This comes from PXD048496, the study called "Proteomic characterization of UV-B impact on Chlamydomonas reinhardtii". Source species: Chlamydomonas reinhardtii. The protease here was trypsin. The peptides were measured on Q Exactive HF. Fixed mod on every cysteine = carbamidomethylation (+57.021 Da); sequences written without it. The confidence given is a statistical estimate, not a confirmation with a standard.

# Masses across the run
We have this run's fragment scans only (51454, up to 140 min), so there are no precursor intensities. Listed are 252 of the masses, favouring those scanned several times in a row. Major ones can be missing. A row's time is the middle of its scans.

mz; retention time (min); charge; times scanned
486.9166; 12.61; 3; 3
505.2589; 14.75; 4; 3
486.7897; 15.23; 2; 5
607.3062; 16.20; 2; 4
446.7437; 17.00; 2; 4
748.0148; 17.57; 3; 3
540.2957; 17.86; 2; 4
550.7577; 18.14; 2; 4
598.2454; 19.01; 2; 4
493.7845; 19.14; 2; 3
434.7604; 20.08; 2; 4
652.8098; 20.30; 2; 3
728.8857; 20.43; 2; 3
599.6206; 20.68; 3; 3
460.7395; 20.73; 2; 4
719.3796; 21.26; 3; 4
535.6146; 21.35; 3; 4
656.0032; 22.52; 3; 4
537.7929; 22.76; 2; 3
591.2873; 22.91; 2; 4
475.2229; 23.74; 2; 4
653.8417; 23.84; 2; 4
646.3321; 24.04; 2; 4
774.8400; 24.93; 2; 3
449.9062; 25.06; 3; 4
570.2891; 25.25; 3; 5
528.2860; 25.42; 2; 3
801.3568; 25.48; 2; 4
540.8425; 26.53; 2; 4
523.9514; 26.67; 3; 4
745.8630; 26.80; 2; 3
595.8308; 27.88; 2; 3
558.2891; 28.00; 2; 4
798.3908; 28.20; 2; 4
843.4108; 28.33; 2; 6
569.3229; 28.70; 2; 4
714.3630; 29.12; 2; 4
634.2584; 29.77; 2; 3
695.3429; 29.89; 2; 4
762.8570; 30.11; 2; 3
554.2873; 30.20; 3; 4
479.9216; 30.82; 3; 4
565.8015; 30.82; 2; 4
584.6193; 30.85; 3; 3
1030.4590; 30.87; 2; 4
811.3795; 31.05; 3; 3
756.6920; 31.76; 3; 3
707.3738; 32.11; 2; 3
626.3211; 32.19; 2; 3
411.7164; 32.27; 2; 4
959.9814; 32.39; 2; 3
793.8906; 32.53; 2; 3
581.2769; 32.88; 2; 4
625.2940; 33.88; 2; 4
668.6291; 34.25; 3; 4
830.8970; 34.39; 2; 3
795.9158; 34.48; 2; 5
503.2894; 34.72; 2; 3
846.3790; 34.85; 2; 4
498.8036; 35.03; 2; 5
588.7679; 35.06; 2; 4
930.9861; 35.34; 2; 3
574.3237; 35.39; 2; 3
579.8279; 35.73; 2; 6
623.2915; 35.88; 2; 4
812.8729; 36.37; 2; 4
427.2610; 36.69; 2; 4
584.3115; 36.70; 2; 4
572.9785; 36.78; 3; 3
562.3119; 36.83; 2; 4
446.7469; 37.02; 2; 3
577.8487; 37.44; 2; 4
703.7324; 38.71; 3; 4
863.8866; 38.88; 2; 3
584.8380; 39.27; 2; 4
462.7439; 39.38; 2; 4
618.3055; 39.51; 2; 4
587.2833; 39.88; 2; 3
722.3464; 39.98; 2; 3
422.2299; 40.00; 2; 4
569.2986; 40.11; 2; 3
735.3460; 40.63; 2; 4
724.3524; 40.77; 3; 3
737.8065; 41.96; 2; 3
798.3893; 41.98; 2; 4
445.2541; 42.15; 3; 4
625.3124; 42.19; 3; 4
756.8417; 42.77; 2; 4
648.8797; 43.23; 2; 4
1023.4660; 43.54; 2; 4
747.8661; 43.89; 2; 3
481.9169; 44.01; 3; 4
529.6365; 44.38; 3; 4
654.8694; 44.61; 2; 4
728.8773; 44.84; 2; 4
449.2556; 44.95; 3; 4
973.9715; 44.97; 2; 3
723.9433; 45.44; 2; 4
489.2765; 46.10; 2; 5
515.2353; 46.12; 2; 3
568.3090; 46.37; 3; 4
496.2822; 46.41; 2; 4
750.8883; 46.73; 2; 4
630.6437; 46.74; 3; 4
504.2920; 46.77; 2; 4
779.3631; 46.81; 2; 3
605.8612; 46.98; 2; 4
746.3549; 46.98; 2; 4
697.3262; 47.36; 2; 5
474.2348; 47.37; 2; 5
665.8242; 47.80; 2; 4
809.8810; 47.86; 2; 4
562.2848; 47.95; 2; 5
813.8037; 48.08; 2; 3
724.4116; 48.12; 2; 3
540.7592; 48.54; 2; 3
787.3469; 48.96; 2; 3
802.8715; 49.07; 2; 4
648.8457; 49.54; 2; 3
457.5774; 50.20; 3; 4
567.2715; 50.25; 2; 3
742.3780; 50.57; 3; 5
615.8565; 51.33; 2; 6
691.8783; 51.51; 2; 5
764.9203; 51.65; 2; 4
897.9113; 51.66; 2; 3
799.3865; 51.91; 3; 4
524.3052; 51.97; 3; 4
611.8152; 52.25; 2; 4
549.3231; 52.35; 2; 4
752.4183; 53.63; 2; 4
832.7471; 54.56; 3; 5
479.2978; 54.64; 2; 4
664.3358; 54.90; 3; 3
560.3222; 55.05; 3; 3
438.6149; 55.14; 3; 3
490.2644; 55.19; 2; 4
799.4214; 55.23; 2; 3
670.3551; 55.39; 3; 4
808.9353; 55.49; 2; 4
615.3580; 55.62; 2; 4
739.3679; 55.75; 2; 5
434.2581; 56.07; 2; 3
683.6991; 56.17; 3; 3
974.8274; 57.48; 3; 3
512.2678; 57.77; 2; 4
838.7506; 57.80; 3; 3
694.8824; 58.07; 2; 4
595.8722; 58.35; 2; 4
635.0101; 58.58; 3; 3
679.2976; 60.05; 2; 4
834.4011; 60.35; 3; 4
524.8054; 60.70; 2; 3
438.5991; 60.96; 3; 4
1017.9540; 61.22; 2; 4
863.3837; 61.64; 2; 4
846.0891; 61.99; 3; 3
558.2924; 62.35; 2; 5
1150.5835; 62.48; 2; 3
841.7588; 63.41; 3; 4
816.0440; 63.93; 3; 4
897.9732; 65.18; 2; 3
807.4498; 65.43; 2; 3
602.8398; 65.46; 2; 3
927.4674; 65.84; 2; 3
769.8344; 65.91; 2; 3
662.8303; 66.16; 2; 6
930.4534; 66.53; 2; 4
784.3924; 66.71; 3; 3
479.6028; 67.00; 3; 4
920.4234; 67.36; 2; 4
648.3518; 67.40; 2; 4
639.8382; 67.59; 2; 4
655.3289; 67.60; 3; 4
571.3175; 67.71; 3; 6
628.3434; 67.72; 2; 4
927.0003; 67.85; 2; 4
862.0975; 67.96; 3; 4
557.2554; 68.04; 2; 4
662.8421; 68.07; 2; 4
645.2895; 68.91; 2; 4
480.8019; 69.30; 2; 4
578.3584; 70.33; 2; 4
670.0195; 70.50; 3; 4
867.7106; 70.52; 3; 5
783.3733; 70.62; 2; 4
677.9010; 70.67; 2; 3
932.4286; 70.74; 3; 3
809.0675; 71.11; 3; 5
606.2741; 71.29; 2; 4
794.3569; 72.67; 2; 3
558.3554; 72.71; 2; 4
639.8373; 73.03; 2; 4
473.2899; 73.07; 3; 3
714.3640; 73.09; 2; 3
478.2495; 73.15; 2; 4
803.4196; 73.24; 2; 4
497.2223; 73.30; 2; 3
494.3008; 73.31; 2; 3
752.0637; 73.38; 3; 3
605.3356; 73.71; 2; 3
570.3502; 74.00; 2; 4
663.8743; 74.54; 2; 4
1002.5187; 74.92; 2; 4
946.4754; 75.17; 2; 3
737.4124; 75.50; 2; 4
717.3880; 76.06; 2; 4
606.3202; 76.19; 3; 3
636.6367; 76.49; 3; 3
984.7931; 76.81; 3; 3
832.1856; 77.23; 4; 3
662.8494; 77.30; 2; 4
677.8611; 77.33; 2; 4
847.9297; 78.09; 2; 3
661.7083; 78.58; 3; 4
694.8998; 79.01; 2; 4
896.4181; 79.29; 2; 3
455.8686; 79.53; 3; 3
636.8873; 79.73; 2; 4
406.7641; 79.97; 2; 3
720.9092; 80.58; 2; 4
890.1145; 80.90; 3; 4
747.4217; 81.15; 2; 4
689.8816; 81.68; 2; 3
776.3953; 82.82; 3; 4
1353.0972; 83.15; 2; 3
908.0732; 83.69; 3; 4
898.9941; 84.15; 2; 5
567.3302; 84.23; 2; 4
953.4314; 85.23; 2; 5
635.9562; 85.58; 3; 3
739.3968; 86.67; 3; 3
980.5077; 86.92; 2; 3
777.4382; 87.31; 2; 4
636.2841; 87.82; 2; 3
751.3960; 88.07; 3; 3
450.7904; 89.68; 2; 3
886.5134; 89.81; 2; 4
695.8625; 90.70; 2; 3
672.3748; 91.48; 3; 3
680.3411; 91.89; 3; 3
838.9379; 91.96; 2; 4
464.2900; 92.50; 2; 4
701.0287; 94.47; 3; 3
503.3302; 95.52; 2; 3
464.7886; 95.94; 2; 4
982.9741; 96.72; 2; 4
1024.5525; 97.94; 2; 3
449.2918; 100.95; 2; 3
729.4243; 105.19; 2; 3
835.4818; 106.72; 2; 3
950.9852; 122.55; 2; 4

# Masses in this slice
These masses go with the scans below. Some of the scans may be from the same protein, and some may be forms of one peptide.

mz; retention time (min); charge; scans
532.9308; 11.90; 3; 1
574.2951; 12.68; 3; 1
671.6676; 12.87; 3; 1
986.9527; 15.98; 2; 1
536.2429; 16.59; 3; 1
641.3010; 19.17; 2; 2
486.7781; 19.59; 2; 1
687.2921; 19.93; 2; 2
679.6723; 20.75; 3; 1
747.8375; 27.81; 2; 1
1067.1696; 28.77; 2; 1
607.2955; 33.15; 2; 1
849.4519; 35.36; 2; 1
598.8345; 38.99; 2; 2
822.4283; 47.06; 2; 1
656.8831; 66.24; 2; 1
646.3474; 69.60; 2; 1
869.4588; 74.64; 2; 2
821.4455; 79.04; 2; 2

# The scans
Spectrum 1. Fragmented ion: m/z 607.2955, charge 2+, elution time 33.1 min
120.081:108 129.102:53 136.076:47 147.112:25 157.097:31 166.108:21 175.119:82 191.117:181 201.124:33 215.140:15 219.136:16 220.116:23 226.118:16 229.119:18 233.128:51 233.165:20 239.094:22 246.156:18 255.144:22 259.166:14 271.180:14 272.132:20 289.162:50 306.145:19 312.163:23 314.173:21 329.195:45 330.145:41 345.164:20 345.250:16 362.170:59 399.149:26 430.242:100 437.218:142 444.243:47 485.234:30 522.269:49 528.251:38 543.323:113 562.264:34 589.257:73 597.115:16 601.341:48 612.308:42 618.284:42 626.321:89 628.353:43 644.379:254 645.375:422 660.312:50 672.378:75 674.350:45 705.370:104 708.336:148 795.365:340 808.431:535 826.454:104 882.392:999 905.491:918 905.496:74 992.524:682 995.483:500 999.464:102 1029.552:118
Ions assigned: 175.119 y1, 246.156 y2, 522.269 y4, 708.336 y6, 795.365 y7, 882.392 y8, 995.483 y9, 191.117 a2, 120.081 imm F
Candidate: AFLSSGEFEAR (prob. 0.99)
Protein: RAP domain-containing protein (CHLRE_02g109050v5, A0A2K3E2S5)

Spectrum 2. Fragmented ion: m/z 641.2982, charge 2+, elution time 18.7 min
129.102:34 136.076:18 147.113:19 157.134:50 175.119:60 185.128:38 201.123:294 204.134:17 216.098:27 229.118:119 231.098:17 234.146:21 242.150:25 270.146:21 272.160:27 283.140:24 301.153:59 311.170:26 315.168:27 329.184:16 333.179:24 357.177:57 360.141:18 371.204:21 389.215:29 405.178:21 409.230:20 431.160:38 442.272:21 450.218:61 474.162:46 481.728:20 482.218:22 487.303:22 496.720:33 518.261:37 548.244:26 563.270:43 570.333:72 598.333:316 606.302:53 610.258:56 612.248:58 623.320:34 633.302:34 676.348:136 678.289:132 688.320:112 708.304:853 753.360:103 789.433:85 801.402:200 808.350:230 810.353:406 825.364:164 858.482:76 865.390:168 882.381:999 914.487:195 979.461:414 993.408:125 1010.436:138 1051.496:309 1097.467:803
Ions assigned: 175.119 y1, 389.215 y3, 518.261 y4, 678.289 y5, 825.364 y6, 882.381 y7, 1010.436 y8, 1097.467 y9, 185.128 b2, 272.160 b3, 371.204 y3-H2O, 993.408 y8-NH3, 496.720 y8-H2O(2+), 157.134 a2, 311.170 int. LSQ-H2O, 329.184 int. LSQ
Candidate: ALSQGFCEVDR (prob. 0.99)
Protein: PPM-type phosphatase domain-containing protein (CHLRE_01g030200v5, A8HQG8)

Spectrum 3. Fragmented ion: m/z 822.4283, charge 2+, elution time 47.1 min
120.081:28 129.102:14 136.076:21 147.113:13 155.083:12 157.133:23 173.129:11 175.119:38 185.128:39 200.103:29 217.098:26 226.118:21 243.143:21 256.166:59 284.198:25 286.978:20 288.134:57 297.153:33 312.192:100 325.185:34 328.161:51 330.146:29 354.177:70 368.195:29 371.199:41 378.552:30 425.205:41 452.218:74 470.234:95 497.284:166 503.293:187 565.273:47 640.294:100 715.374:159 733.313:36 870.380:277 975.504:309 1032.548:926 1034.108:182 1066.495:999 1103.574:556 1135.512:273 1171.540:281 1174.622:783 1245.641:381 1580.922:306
Ions assigned: 175.119 y1, 503.293 y4, 715.374 y6, 1032.548 y9, 1103.574 y10, 1174.622 y11, 1245.641 y12, 200.103 b3, 328.161 b5, 470.234 b7, 452.218 b7-H2O, 120.081 imm F
Candidate: AAGAGAAAAGLFPDSLQR (prob. 0.99)
Protein: RAP domain-containing protein (CHLRE_02g109050v5, A0A2K3E2S5)

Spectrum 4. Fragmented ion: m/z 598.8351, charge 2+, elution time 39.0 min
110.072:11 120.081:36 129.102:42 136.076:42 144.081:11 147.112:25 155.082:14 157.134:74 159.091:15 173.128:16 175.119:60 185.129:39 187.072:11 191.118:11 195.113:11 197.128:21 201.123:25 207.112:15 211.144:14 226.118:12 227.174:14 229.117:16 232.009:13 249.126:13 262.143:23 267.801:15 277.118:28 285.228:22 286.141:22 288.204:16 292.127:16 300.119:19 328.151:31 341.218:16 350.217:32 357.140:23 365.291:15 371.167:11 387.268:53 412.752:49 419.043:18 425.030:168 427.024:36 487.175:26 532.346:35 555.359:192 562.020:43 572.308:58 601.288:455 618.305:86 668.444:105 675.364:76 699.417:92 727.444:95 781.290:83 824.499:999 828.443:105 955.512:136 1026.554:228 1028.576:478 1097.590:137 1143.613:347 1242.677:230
Ions assigned: 175.119 y1, 288.204 y2, 555.359 y5, 668.444 y6, 1026.554 y9, 1097.590 y10, 286.141 b3
Candidate: VADDQLGPLLR (prob. 0.90)
Protein: Uncharacterized protein (CHLRE_06g310350v5, A8IM97)

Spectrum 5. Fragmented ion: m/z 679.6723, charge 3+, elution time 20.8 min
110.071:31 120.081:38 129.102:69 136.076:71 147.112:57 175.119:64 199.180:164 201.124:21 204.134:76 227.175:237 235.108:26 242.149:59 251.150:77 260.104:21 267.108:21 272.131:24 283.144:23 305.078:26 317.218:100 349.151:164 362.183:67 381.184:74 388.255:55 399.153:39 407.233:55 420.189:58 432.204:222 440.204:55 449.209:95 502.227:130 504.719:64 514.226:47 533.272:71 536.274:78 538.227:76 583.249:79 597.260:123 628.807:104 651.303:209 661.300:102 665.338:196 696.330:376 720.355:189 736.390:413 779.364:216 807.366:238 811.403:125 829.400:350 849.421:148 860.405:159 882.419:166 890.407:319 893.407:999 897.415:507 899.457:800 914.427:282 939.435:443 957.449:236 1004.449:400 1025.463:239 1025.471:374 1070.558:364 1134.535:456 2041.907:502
Ions assigned: 147.112 y1, 204.134 y2, 317.218 y3, 388.255 y4, 736.390 y7, 899.457 y8, 381.184 b3, 597.260 b5, 696.330 b6, 897.415 b8, 449.209 b8(2+), 1025.463 b9, 651.303 b11(2+), 129.102 y1-H2O, 440.204 b8-H2O(2+), 504.719 b9-NH3(2+), 242.149 int. AIG, 349.151 int. YAN, 420.189 int. ANYA, 110.071 imm H, 136.076 imm Y
Candidate: KDHSEVSNQLYANYAIGK (prob. 0.99)
Protein: Vacuolar proton pump subunit B (CHLRE_02g076350v5, A8IA45)

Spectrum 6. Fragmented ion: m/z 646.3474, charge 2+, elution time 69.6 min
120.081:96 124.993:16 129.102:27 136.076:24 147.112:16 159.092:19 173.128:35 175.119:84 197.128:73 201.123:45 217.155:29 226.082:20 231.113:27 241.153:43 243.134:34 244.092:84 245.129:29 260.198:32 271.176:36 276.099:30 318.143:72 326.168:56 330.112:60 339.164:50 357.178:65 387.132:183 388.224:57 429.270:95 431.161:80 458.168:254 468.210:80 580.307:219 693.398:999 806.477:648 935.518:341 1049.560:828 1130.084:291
Ions assigned: 175.119 y1, 580.307 y4, 693.398 y5, 806.477 y6, 935.518 y7, 1049.560 y8, 243.134 b2, 357.178 b3, 271.176 y2-NH3, 339.164 b3-H2O, 468.210 b4-H2O, 226.082 int. NE-H2O, 244.092 int. NE, 136.076 imm Y
Candidate: EINEIIEYLR (prob. 0.99)
Protein: AAA+ ATPase domain-containing protein (CHLRE_07g352350v5, A0A2K3DLF7)

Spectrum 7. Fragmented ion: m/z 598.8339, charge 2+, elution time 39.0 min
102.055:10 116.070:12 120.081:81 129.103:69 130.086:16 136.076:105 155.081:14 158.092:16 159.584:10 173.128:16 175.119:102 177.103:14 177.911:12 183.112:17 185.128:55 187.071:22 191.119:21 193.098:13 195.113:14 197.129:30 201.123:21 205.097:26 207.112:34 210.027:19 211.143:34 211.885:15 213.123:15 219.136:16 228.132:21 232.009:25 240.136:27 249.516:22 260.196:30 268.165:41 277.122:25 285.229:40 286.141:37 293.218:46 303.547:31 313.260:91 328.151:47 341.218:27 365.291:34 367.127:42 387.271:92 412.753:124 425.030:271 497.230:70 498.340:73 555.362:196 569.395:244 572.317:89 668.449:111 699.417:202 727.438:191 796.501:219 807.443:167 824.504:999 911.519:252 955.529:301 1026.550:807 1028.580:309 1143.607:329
The same precursor as scan 4 and at about the same time. The peaks in common include that scan's b3, y1, y5, y6 and y9.
Ions assigned: 175.119 y1, 498.340 y4, 555.362 y5, 668.449 y6, 796.501 y7, 911.519 y8, 1026.550 y9, 286.141 b3, 158.092 y1-NH3, 268.165 int. LGP
Candidate: VADDQLGPLLR (prob. 0.99)
Protein: Uncharacterized protein (CHLRE_06g310350v5, A8IM97)

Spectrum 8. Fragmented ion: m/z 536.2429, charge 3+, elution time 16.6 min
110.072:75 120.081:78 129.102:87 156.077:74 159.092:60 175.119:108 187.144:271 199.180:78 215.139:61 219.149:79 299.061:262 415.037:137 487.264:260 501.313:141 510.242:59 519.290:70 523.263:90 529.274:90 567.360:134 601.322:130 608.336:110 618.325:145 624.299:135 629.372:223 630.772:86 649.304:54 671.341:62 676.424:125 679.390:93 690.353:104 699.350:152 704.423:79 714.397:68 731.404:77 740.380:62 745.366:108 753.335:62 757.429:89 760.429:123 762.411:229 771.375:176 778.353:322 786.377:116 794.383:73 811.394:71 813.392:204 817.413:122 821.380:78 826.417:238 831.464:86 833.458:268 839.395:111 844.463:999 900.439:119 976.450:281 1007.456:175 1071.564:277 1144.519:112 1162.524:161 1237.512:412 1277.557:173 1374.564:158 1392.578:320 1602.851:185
Ions assigned: 156.077 y1, 813.392 y6, 976.450 y7, 1162.524 y8, 1277.557 y9, 1392.578 y10, 753.335 y11(2+), 215.139 b2, 1144.519 y8-H2O, 630.772 y9-NH3(2+), 1374.564 y10-H2O, 187.144 a2, 529.274 int. RKED, 110.072 imm H, 159.092 imm W
Candidate: TLDDWYERKEDH (prob. 0.99)
Protein: Vacuolar proton pump subunit B (CHLRE_02g076350v5, A8IA45)

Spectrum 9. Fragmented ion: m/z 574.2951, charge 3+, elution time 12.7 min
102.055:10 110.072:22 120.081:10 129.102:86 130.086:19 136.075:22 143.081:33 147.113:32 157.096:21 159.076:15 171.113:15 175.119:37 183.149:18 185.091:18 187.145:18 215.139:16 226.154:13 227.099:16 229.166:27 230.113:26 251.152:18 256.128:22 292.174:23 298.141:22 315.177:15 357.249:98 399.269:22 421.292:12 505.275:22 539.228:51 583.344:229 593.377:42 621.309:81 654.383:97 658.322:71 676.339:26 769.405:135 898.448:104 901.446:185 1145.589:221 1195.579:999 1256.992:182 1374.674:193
Ions assigned: 147.113 y1, 357.249 y3, 583.344 y5, 292.174 y5(2+), 654.383 y6, 769.405 y7, 898.448 y8, 1195.579 y11, 143.081 b2, 230.113 b3, 129.102 y1-H2O, 130.086 y1-NH3, 157.096 int. SP-CO, 159.076 int. AS, 185.091 int. SP, 226.154 int. KP, 256.128 int. ASP, 298.141 int. PAE, 102.055 imm E
Candidate: AASPAKPAEEDAPEPIK (prob. 0.99)
Protein: Signal peptidase complex subunit 2 (CHLRE_12g524200v5, A0A2K3D4B9)

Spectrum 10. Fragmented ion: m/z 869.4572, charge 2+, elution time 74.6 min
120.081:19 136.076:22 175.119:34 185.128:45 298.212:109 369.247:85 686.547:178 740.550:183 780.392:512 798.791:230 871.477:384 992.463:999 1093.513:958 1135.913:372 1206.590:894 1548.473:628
Ions assigned: 175.119 y1, 780.392 y6, 992.463 y8, 1093.513 y9, 1206.590 y10, 185.128 b2, 298.212 b3, 369.247 b4, 136.076 imm Y
Candidate: ALLAYITPDYEEIAR (prob. 0.99)
Protein: AAA+ ATPase domain-containing protein (CHLRE_07g352350v5, A0A2K3DLF7)

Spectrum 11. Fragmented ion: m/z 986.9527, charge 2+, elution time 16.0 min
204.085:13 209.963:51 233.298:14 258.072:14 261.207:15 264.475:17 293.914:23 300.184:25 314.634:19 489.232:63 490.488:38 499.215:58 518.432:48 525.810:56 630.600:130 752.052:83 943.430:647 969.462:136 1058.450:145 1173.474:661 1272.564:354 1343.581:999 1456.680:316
Ions assigned: 943.430 y13, 1058.450 y14, 1173.474 y15, 1272.564 y16, 1343.581 y17, 1456.680 y18, 499.215 b6-H2O
Candidate: TSDGGVIAVDDGPAGGGGGGSGGR (prob. 0.90)
Protein: Uncharacterized protein (CHLRE_01g028101v5, A0A2K3E6I3)

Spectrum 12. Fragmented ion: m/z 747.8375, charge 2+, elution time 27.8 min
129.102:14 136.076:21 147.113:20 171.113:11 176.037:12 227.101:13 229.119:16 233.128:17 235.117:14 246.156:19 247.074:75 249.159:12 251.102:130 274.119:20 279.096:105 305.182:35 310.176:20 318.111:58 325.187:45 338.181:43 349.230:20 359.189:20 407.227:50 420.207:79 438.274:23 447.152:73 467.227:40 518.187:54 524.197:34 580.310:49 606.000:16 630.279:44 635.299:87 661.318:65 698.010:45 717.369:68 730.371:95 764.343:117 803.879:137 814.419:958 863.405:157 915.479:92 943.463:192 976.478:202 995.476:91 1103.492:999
Ions assigned: 338.181 y2, 467.227 y3, 580.310 y4, 717.369 y5, 359.189 y5(2+), 814.419 y6, 943.463 y7, 1103.492 y8, 279.096 b2, 251.102 a2, 227.101 int. EP, 235.117 int. PH, 274.119 int. IC, 136.076 imm Y
Candidate: DYICEPHLEYR (prob. 0.99)
Protein: Vacuolar proton pump subunit B (CHLRE_02g076350v5, A8IA45)

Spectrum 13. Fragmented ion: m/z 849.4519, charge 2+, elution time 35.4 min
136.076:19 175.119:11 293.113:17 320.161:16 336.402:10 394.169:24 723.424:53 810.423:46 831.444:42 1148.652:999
Ions assigned: 175.119 y1, 723.424 y6, 1148.652 y11, 320.161 b3, 293.113 int. YE, 136.076 imm Y
Candidate: GVYETPGGTILQVAHR (prob. 0.90)
Protein: argininosuccinate synthase (CHLRE_09g416050v5, A8J506)

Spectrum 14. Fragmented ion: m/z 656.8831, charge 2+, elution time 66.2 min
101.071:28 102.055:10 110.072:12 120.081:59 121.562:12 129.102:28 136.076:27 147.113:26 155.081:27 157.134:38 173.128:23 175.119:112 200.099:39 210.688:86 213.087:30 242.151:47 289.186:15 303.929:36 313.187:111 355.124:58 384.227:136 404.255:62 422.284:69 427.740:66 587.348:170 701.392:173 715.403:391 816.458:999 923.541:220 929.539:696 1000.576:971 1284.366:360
Ions assigned: 175.119 y1, 587.348 y5, 715.403 y6, 816.458 y7, 929.539 y8, 1000.576 y9, 313.187 b3, 384.227 b4, 157.134 a2, 242.151 int. LQ, 101.071 imm Q
Candidate: ALQALTQALLDR (prob. 0.99)
Protein: AAA+ ATPase domain-containing protein (CHLRE_07g352350v5, A0A2K3DLF7)

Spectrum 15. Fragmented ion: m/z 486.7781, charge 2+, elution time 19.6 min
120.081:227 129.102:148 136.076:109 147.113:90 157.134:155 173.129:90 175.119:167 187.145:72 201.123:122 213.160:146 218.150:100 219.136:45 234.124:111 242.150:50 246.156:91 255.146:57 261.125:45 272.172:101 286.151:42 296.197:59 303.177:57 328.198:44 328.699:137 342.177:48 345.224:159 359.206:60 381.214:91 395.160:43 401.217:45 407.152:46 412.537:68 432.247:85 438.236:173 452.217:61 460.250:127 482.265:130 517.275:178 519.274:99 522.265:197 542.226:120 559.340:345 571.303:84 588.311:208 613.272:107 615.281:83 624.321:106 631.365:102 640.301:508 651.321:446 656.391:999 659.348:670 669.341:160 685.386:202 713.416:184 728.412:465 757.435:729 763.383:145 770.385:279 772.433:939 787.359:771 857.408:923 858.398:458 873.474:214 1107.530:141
Ions assigned: 175.119 y1, 345.224 y3, 460.250 y4, 588.311 y5, 659.348 y6, 772.433 y7, 873.474 y8, 201.123 b2, 328.198 y3-NH3, 296.197 b3-H2O, 173.129 a2
Candidate: VTLAQDLGR (prob. 0.99)
Protein: Brix domain-containing protein (CHLRE_10g450879v5, A0A2K3DB62)

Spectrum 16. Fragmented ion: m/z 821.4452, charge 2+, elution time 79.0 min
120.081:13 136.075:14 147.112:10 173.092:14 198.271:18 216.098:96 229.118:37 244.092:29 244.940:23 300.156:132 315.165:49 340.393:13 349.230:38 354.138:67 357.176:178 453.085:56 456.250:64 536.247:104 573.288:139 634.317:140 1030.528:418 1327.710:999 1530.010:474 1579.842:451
Ions assigned: 147.112 y1, 634.317 y5, 229.118 b2, 300.156 b3, 357.176 b4, 456.250 b5
Candidate: (fo)-TVAGVSGPLVVVECVK (prob. 0.40)
Protein: Vacuolar proton pump subunit B (CHLRE_02g076350v5, A8IA45), if the peptide is right

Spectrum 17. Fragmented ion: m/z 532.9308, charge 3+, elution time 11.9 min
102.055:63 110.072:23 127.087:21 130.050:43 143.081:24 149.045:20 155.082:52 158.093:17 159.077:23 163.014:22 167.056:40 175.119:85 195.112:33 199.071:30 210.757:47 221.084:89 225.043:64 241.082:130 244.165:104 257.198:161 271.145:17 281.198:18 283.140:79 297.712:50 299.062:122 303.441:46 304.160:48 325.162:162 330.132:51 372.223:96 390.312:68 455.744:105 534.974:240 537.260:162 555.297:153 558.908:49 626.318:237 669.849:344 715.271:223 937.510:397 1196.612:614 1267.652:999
Ions assigned: 175.119 y1, 455.744 y7(2+), 555.297 y9(2+), 1196.612 y10, 1267.652 y11, 669.849 y12(2+), 130.050 b1, 330.132 b3, 158.093 y1-NH3, 241.082 b2-H2O, 102.055 a1, 143.081 int. AA, 159.077 int. AS, 110.072 imm H
Candidate: (ac)-SEAASAQHAEEIRR (prob. 0.99)
Protein: PUM-HD domain-containing protein (CHLRE_17g746647v5, A0A2K3CS58)

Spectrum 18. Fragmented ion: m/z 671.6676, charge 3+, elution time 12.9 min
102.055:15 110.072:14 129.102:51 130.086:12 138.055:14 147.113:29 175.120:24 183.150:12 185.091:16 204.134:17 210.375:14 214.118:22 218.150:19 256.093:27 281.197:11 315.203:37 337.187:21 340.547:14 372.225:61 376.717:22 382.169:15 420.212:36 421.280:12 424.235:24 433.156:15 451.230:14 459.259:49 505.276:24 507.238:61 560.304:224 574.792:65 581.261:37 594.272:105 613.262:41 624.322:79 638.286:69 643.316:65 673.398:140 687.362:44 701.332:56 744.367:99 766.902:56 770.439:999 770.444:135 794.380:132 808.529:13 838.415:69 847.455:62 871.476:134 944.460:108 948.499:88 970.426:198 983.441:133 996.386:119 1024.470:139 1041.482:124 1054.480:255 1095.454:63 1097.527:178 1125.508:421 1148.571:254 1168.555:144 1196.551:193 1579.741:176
Ions assigned: 147.113 y1, 218.150 y2, 315.203 y3, 372.225 y4, 459.259 y5, 560.304 y6, 673.398 y7, 770.439 y8, 871.476 y9, 970.426 b11, 129.102 y1-H2O, 130.086 y1-NH3, 376.717 y8-H2O(2+), 256.093 b3-H2O, 214.118 int. GGV, 102.055 imm E, 110.072 imm H
Candidate: GSEGGVTHSSAATTPLTSGPAK (prob. 0.90)
Protein: Uncharacterized protein (CHLRE_02g083300v5, A0A2K3E0R2)

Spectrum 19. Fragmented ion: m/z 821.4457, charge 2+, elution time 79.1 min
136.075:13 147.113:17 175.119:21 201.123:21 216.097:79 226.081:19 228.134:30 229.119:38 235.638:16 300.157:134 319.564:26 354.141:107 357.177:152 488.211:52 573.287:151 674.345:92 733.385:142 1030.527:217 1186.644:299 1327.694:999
Ions assigned: 147.113 y1, 733.385 y6, 1186.644 y11, 229.119 b2, 300.157 b3, 357.177 b4, 201.123 a2, 228.134 int. VAG
Candidate: (fo)-TVAGVSGPLVVVECVK (prob. 0.40)
Protein: Vacuolar proton pump subunit B (CHLRE_02g076350v5, A8IA45), if the peptide is right

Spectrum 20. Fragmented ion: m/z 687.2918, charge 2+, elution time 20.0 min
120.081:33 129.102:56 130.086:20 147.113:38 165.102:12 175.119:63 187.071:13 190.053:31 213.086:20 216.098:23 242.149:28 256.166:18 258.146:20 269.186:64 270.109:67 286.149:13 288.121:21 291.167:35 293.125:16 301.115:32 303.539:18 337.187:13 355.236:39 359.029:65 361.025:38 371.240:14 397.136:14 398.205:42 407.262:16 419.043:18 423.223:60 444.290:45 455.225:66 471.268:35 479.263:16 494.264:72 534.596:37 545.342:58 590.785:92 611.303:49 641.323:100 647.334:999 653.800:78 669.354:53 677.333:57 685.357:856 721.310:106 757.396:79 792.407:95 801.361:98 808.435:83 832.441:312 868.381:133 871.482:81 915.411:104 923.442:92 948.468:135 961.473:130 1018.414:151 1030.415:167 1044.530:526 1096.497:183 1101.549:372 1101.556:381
Ions assigned: 147.113 y1, 423.223 y3, 494.264 y4, 641.323 y5, 801.361 y6, 915.411 y7, 1030.415 y8, 216.098 b2, 129.102 y1-H2O, 130.086 y1-NH3, 258.146 y2-H2O, 120.081 imm F
Candidate: TNQDNCFAFEK (prob. 0.90)
Protein: PPM-type phosphatase domain-containing protein (CHLRE_01g030200v5, A8HQG8)

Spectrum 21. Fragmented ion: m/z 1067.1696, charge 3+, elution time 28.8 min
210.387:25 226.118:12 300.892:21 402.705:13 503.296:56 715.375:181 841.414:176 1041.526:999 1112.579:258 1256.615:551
Ions assigned: 503.296 y5, 715.375 y7, 1041.526 y10, 1112.579 y11, 1256.615 y13, 226.118 int. PQ
Candidate: YPFKPDTPPEGGSGGGGAAAEGSAPQTPDLSGAR (prob. 0.60)
Protein: AAA+ ATPase domain-containing protein (CHLRE_07g352350v5, A0A2K3DLF7), if the peptide is right

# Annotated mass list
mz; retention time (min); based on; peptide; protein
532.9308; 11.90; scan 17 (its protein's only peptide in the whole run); (ac)-SEAASAQHAEEIRR; PUM-HD domain-containing protein (A0A2K3CS58) (rests on one peptide)
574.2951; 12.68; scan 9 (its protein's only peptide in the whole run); AASPAKPAEEDAPEPIK; Signal peptidase complex subunit 2 (A0A2K3D4B9) (rests on one peptide)
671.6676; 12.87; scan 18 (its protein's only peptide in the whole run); GSEGGVTHSSAATTPLTSGPAK; Uncharacterized protein (A0A2K3E0R2) (rests on one peptide)
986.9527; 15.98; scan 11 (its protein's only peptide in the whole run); TSDGGVIAVDDGPAGGGGGGSGGR; Uncharacterized protein (A0A2K3E6I3) (rests on one peptide)
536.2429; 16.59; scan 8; TLDDWYERKEDH; Vacuolar proton pump subunit B (A8IA45)
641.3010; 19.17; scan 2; ALSQGFCEVDR; PPM-type phosphatase domain-containing protein (A8HQG8)
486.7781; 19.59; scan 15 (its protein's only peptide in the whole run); VTLAQDLGR; Brix domain-containing protein (A0A2K3DB62) (rests on one peptide)
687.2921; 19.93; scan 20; TNQDNCFAFEK; PPM-type phosphatase domain-containing protein (A8HQG8)
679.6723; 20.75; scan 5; KDHSEVSNQLYANYAIGK; Vacuolar proton pump subunit B (A8IA45)
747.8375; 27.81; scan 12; DYICEPHLEYR; Vacuolar proton pump subunit B (A8IA45)
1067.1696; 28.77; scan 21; YPFKPDTPPEGGSGGGGAAAEGSAPQTPDLSGAR (uncertain); AAA+ ATPase domain-containing protein (A0A2K3DLF7), if the peptide is right
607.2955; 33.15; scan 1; AFLSSGEFEAR; RAP domain-containing protein (A0A2K3E2S5)
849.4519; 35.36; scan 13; GVYETPGGTILQVAHR; argininosuccinate synthase (A8J506)
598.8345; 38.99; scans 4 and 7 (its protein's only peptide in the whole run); VADDQLGPLLR; Uncharacterized protein (A8IM97) (rests on one peptide)
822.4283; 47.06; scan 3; AAGAGAAAAGLFPDSLQR; RAP domain-containing protein (A0A2K3E2S5)
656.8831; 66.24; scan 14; ALQALTQALLDR; AAA+ ATPase domain-containing protein (A0A2K3DLF7)
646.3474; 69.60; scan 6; EINEIIEYLR; AAA+ ATPase domain-containing protein (A0A2K3DLF7)
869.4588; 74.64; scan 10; ALLAYITPDYEEIAR; AAA+ ATPase domain-containing protein (A0A2K3DLF7)
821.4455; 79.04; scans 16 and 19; (fo)-TVAGVSGPLVVVECVK (only a guess); Vacuolar proton pump subunit B (A8IA45), if the peptide is right

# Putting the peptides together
- Scans 1 and 3: 2 peptides of RAP domain-containing protein (CHLRE_02g109050v5, A0A2K3E2S5). These scans cover residues 352-362 and 661-678 of its 891 residues.
- Scans 2 and 20: 2 peptides of PPM-type phosphatase domain-containing protein (CHLRE_01g030200v5, A8HQG8). These scans cover residues 162-172 and 219-229 of its 424 residues.
- Scans 5, 8 and 12: 3 peptides of Vacuolar proton pump subunit B (CHLRE_02g076350v5, A8IA45). These scans cover residues 22-32, 407-424 and 493-504 of its 504 residues. Scans 16 and 19 may belong here too.
- Scans 6, 10 and 14: 3 peptides of AAA+ ATPase domain-containing protein (CHLRE_07g352350v5, A0A2K3DLF7). These scans cover residues 484-493, 757-771 and 927-938 of its 1058 residues. Scan 21 may belong here too.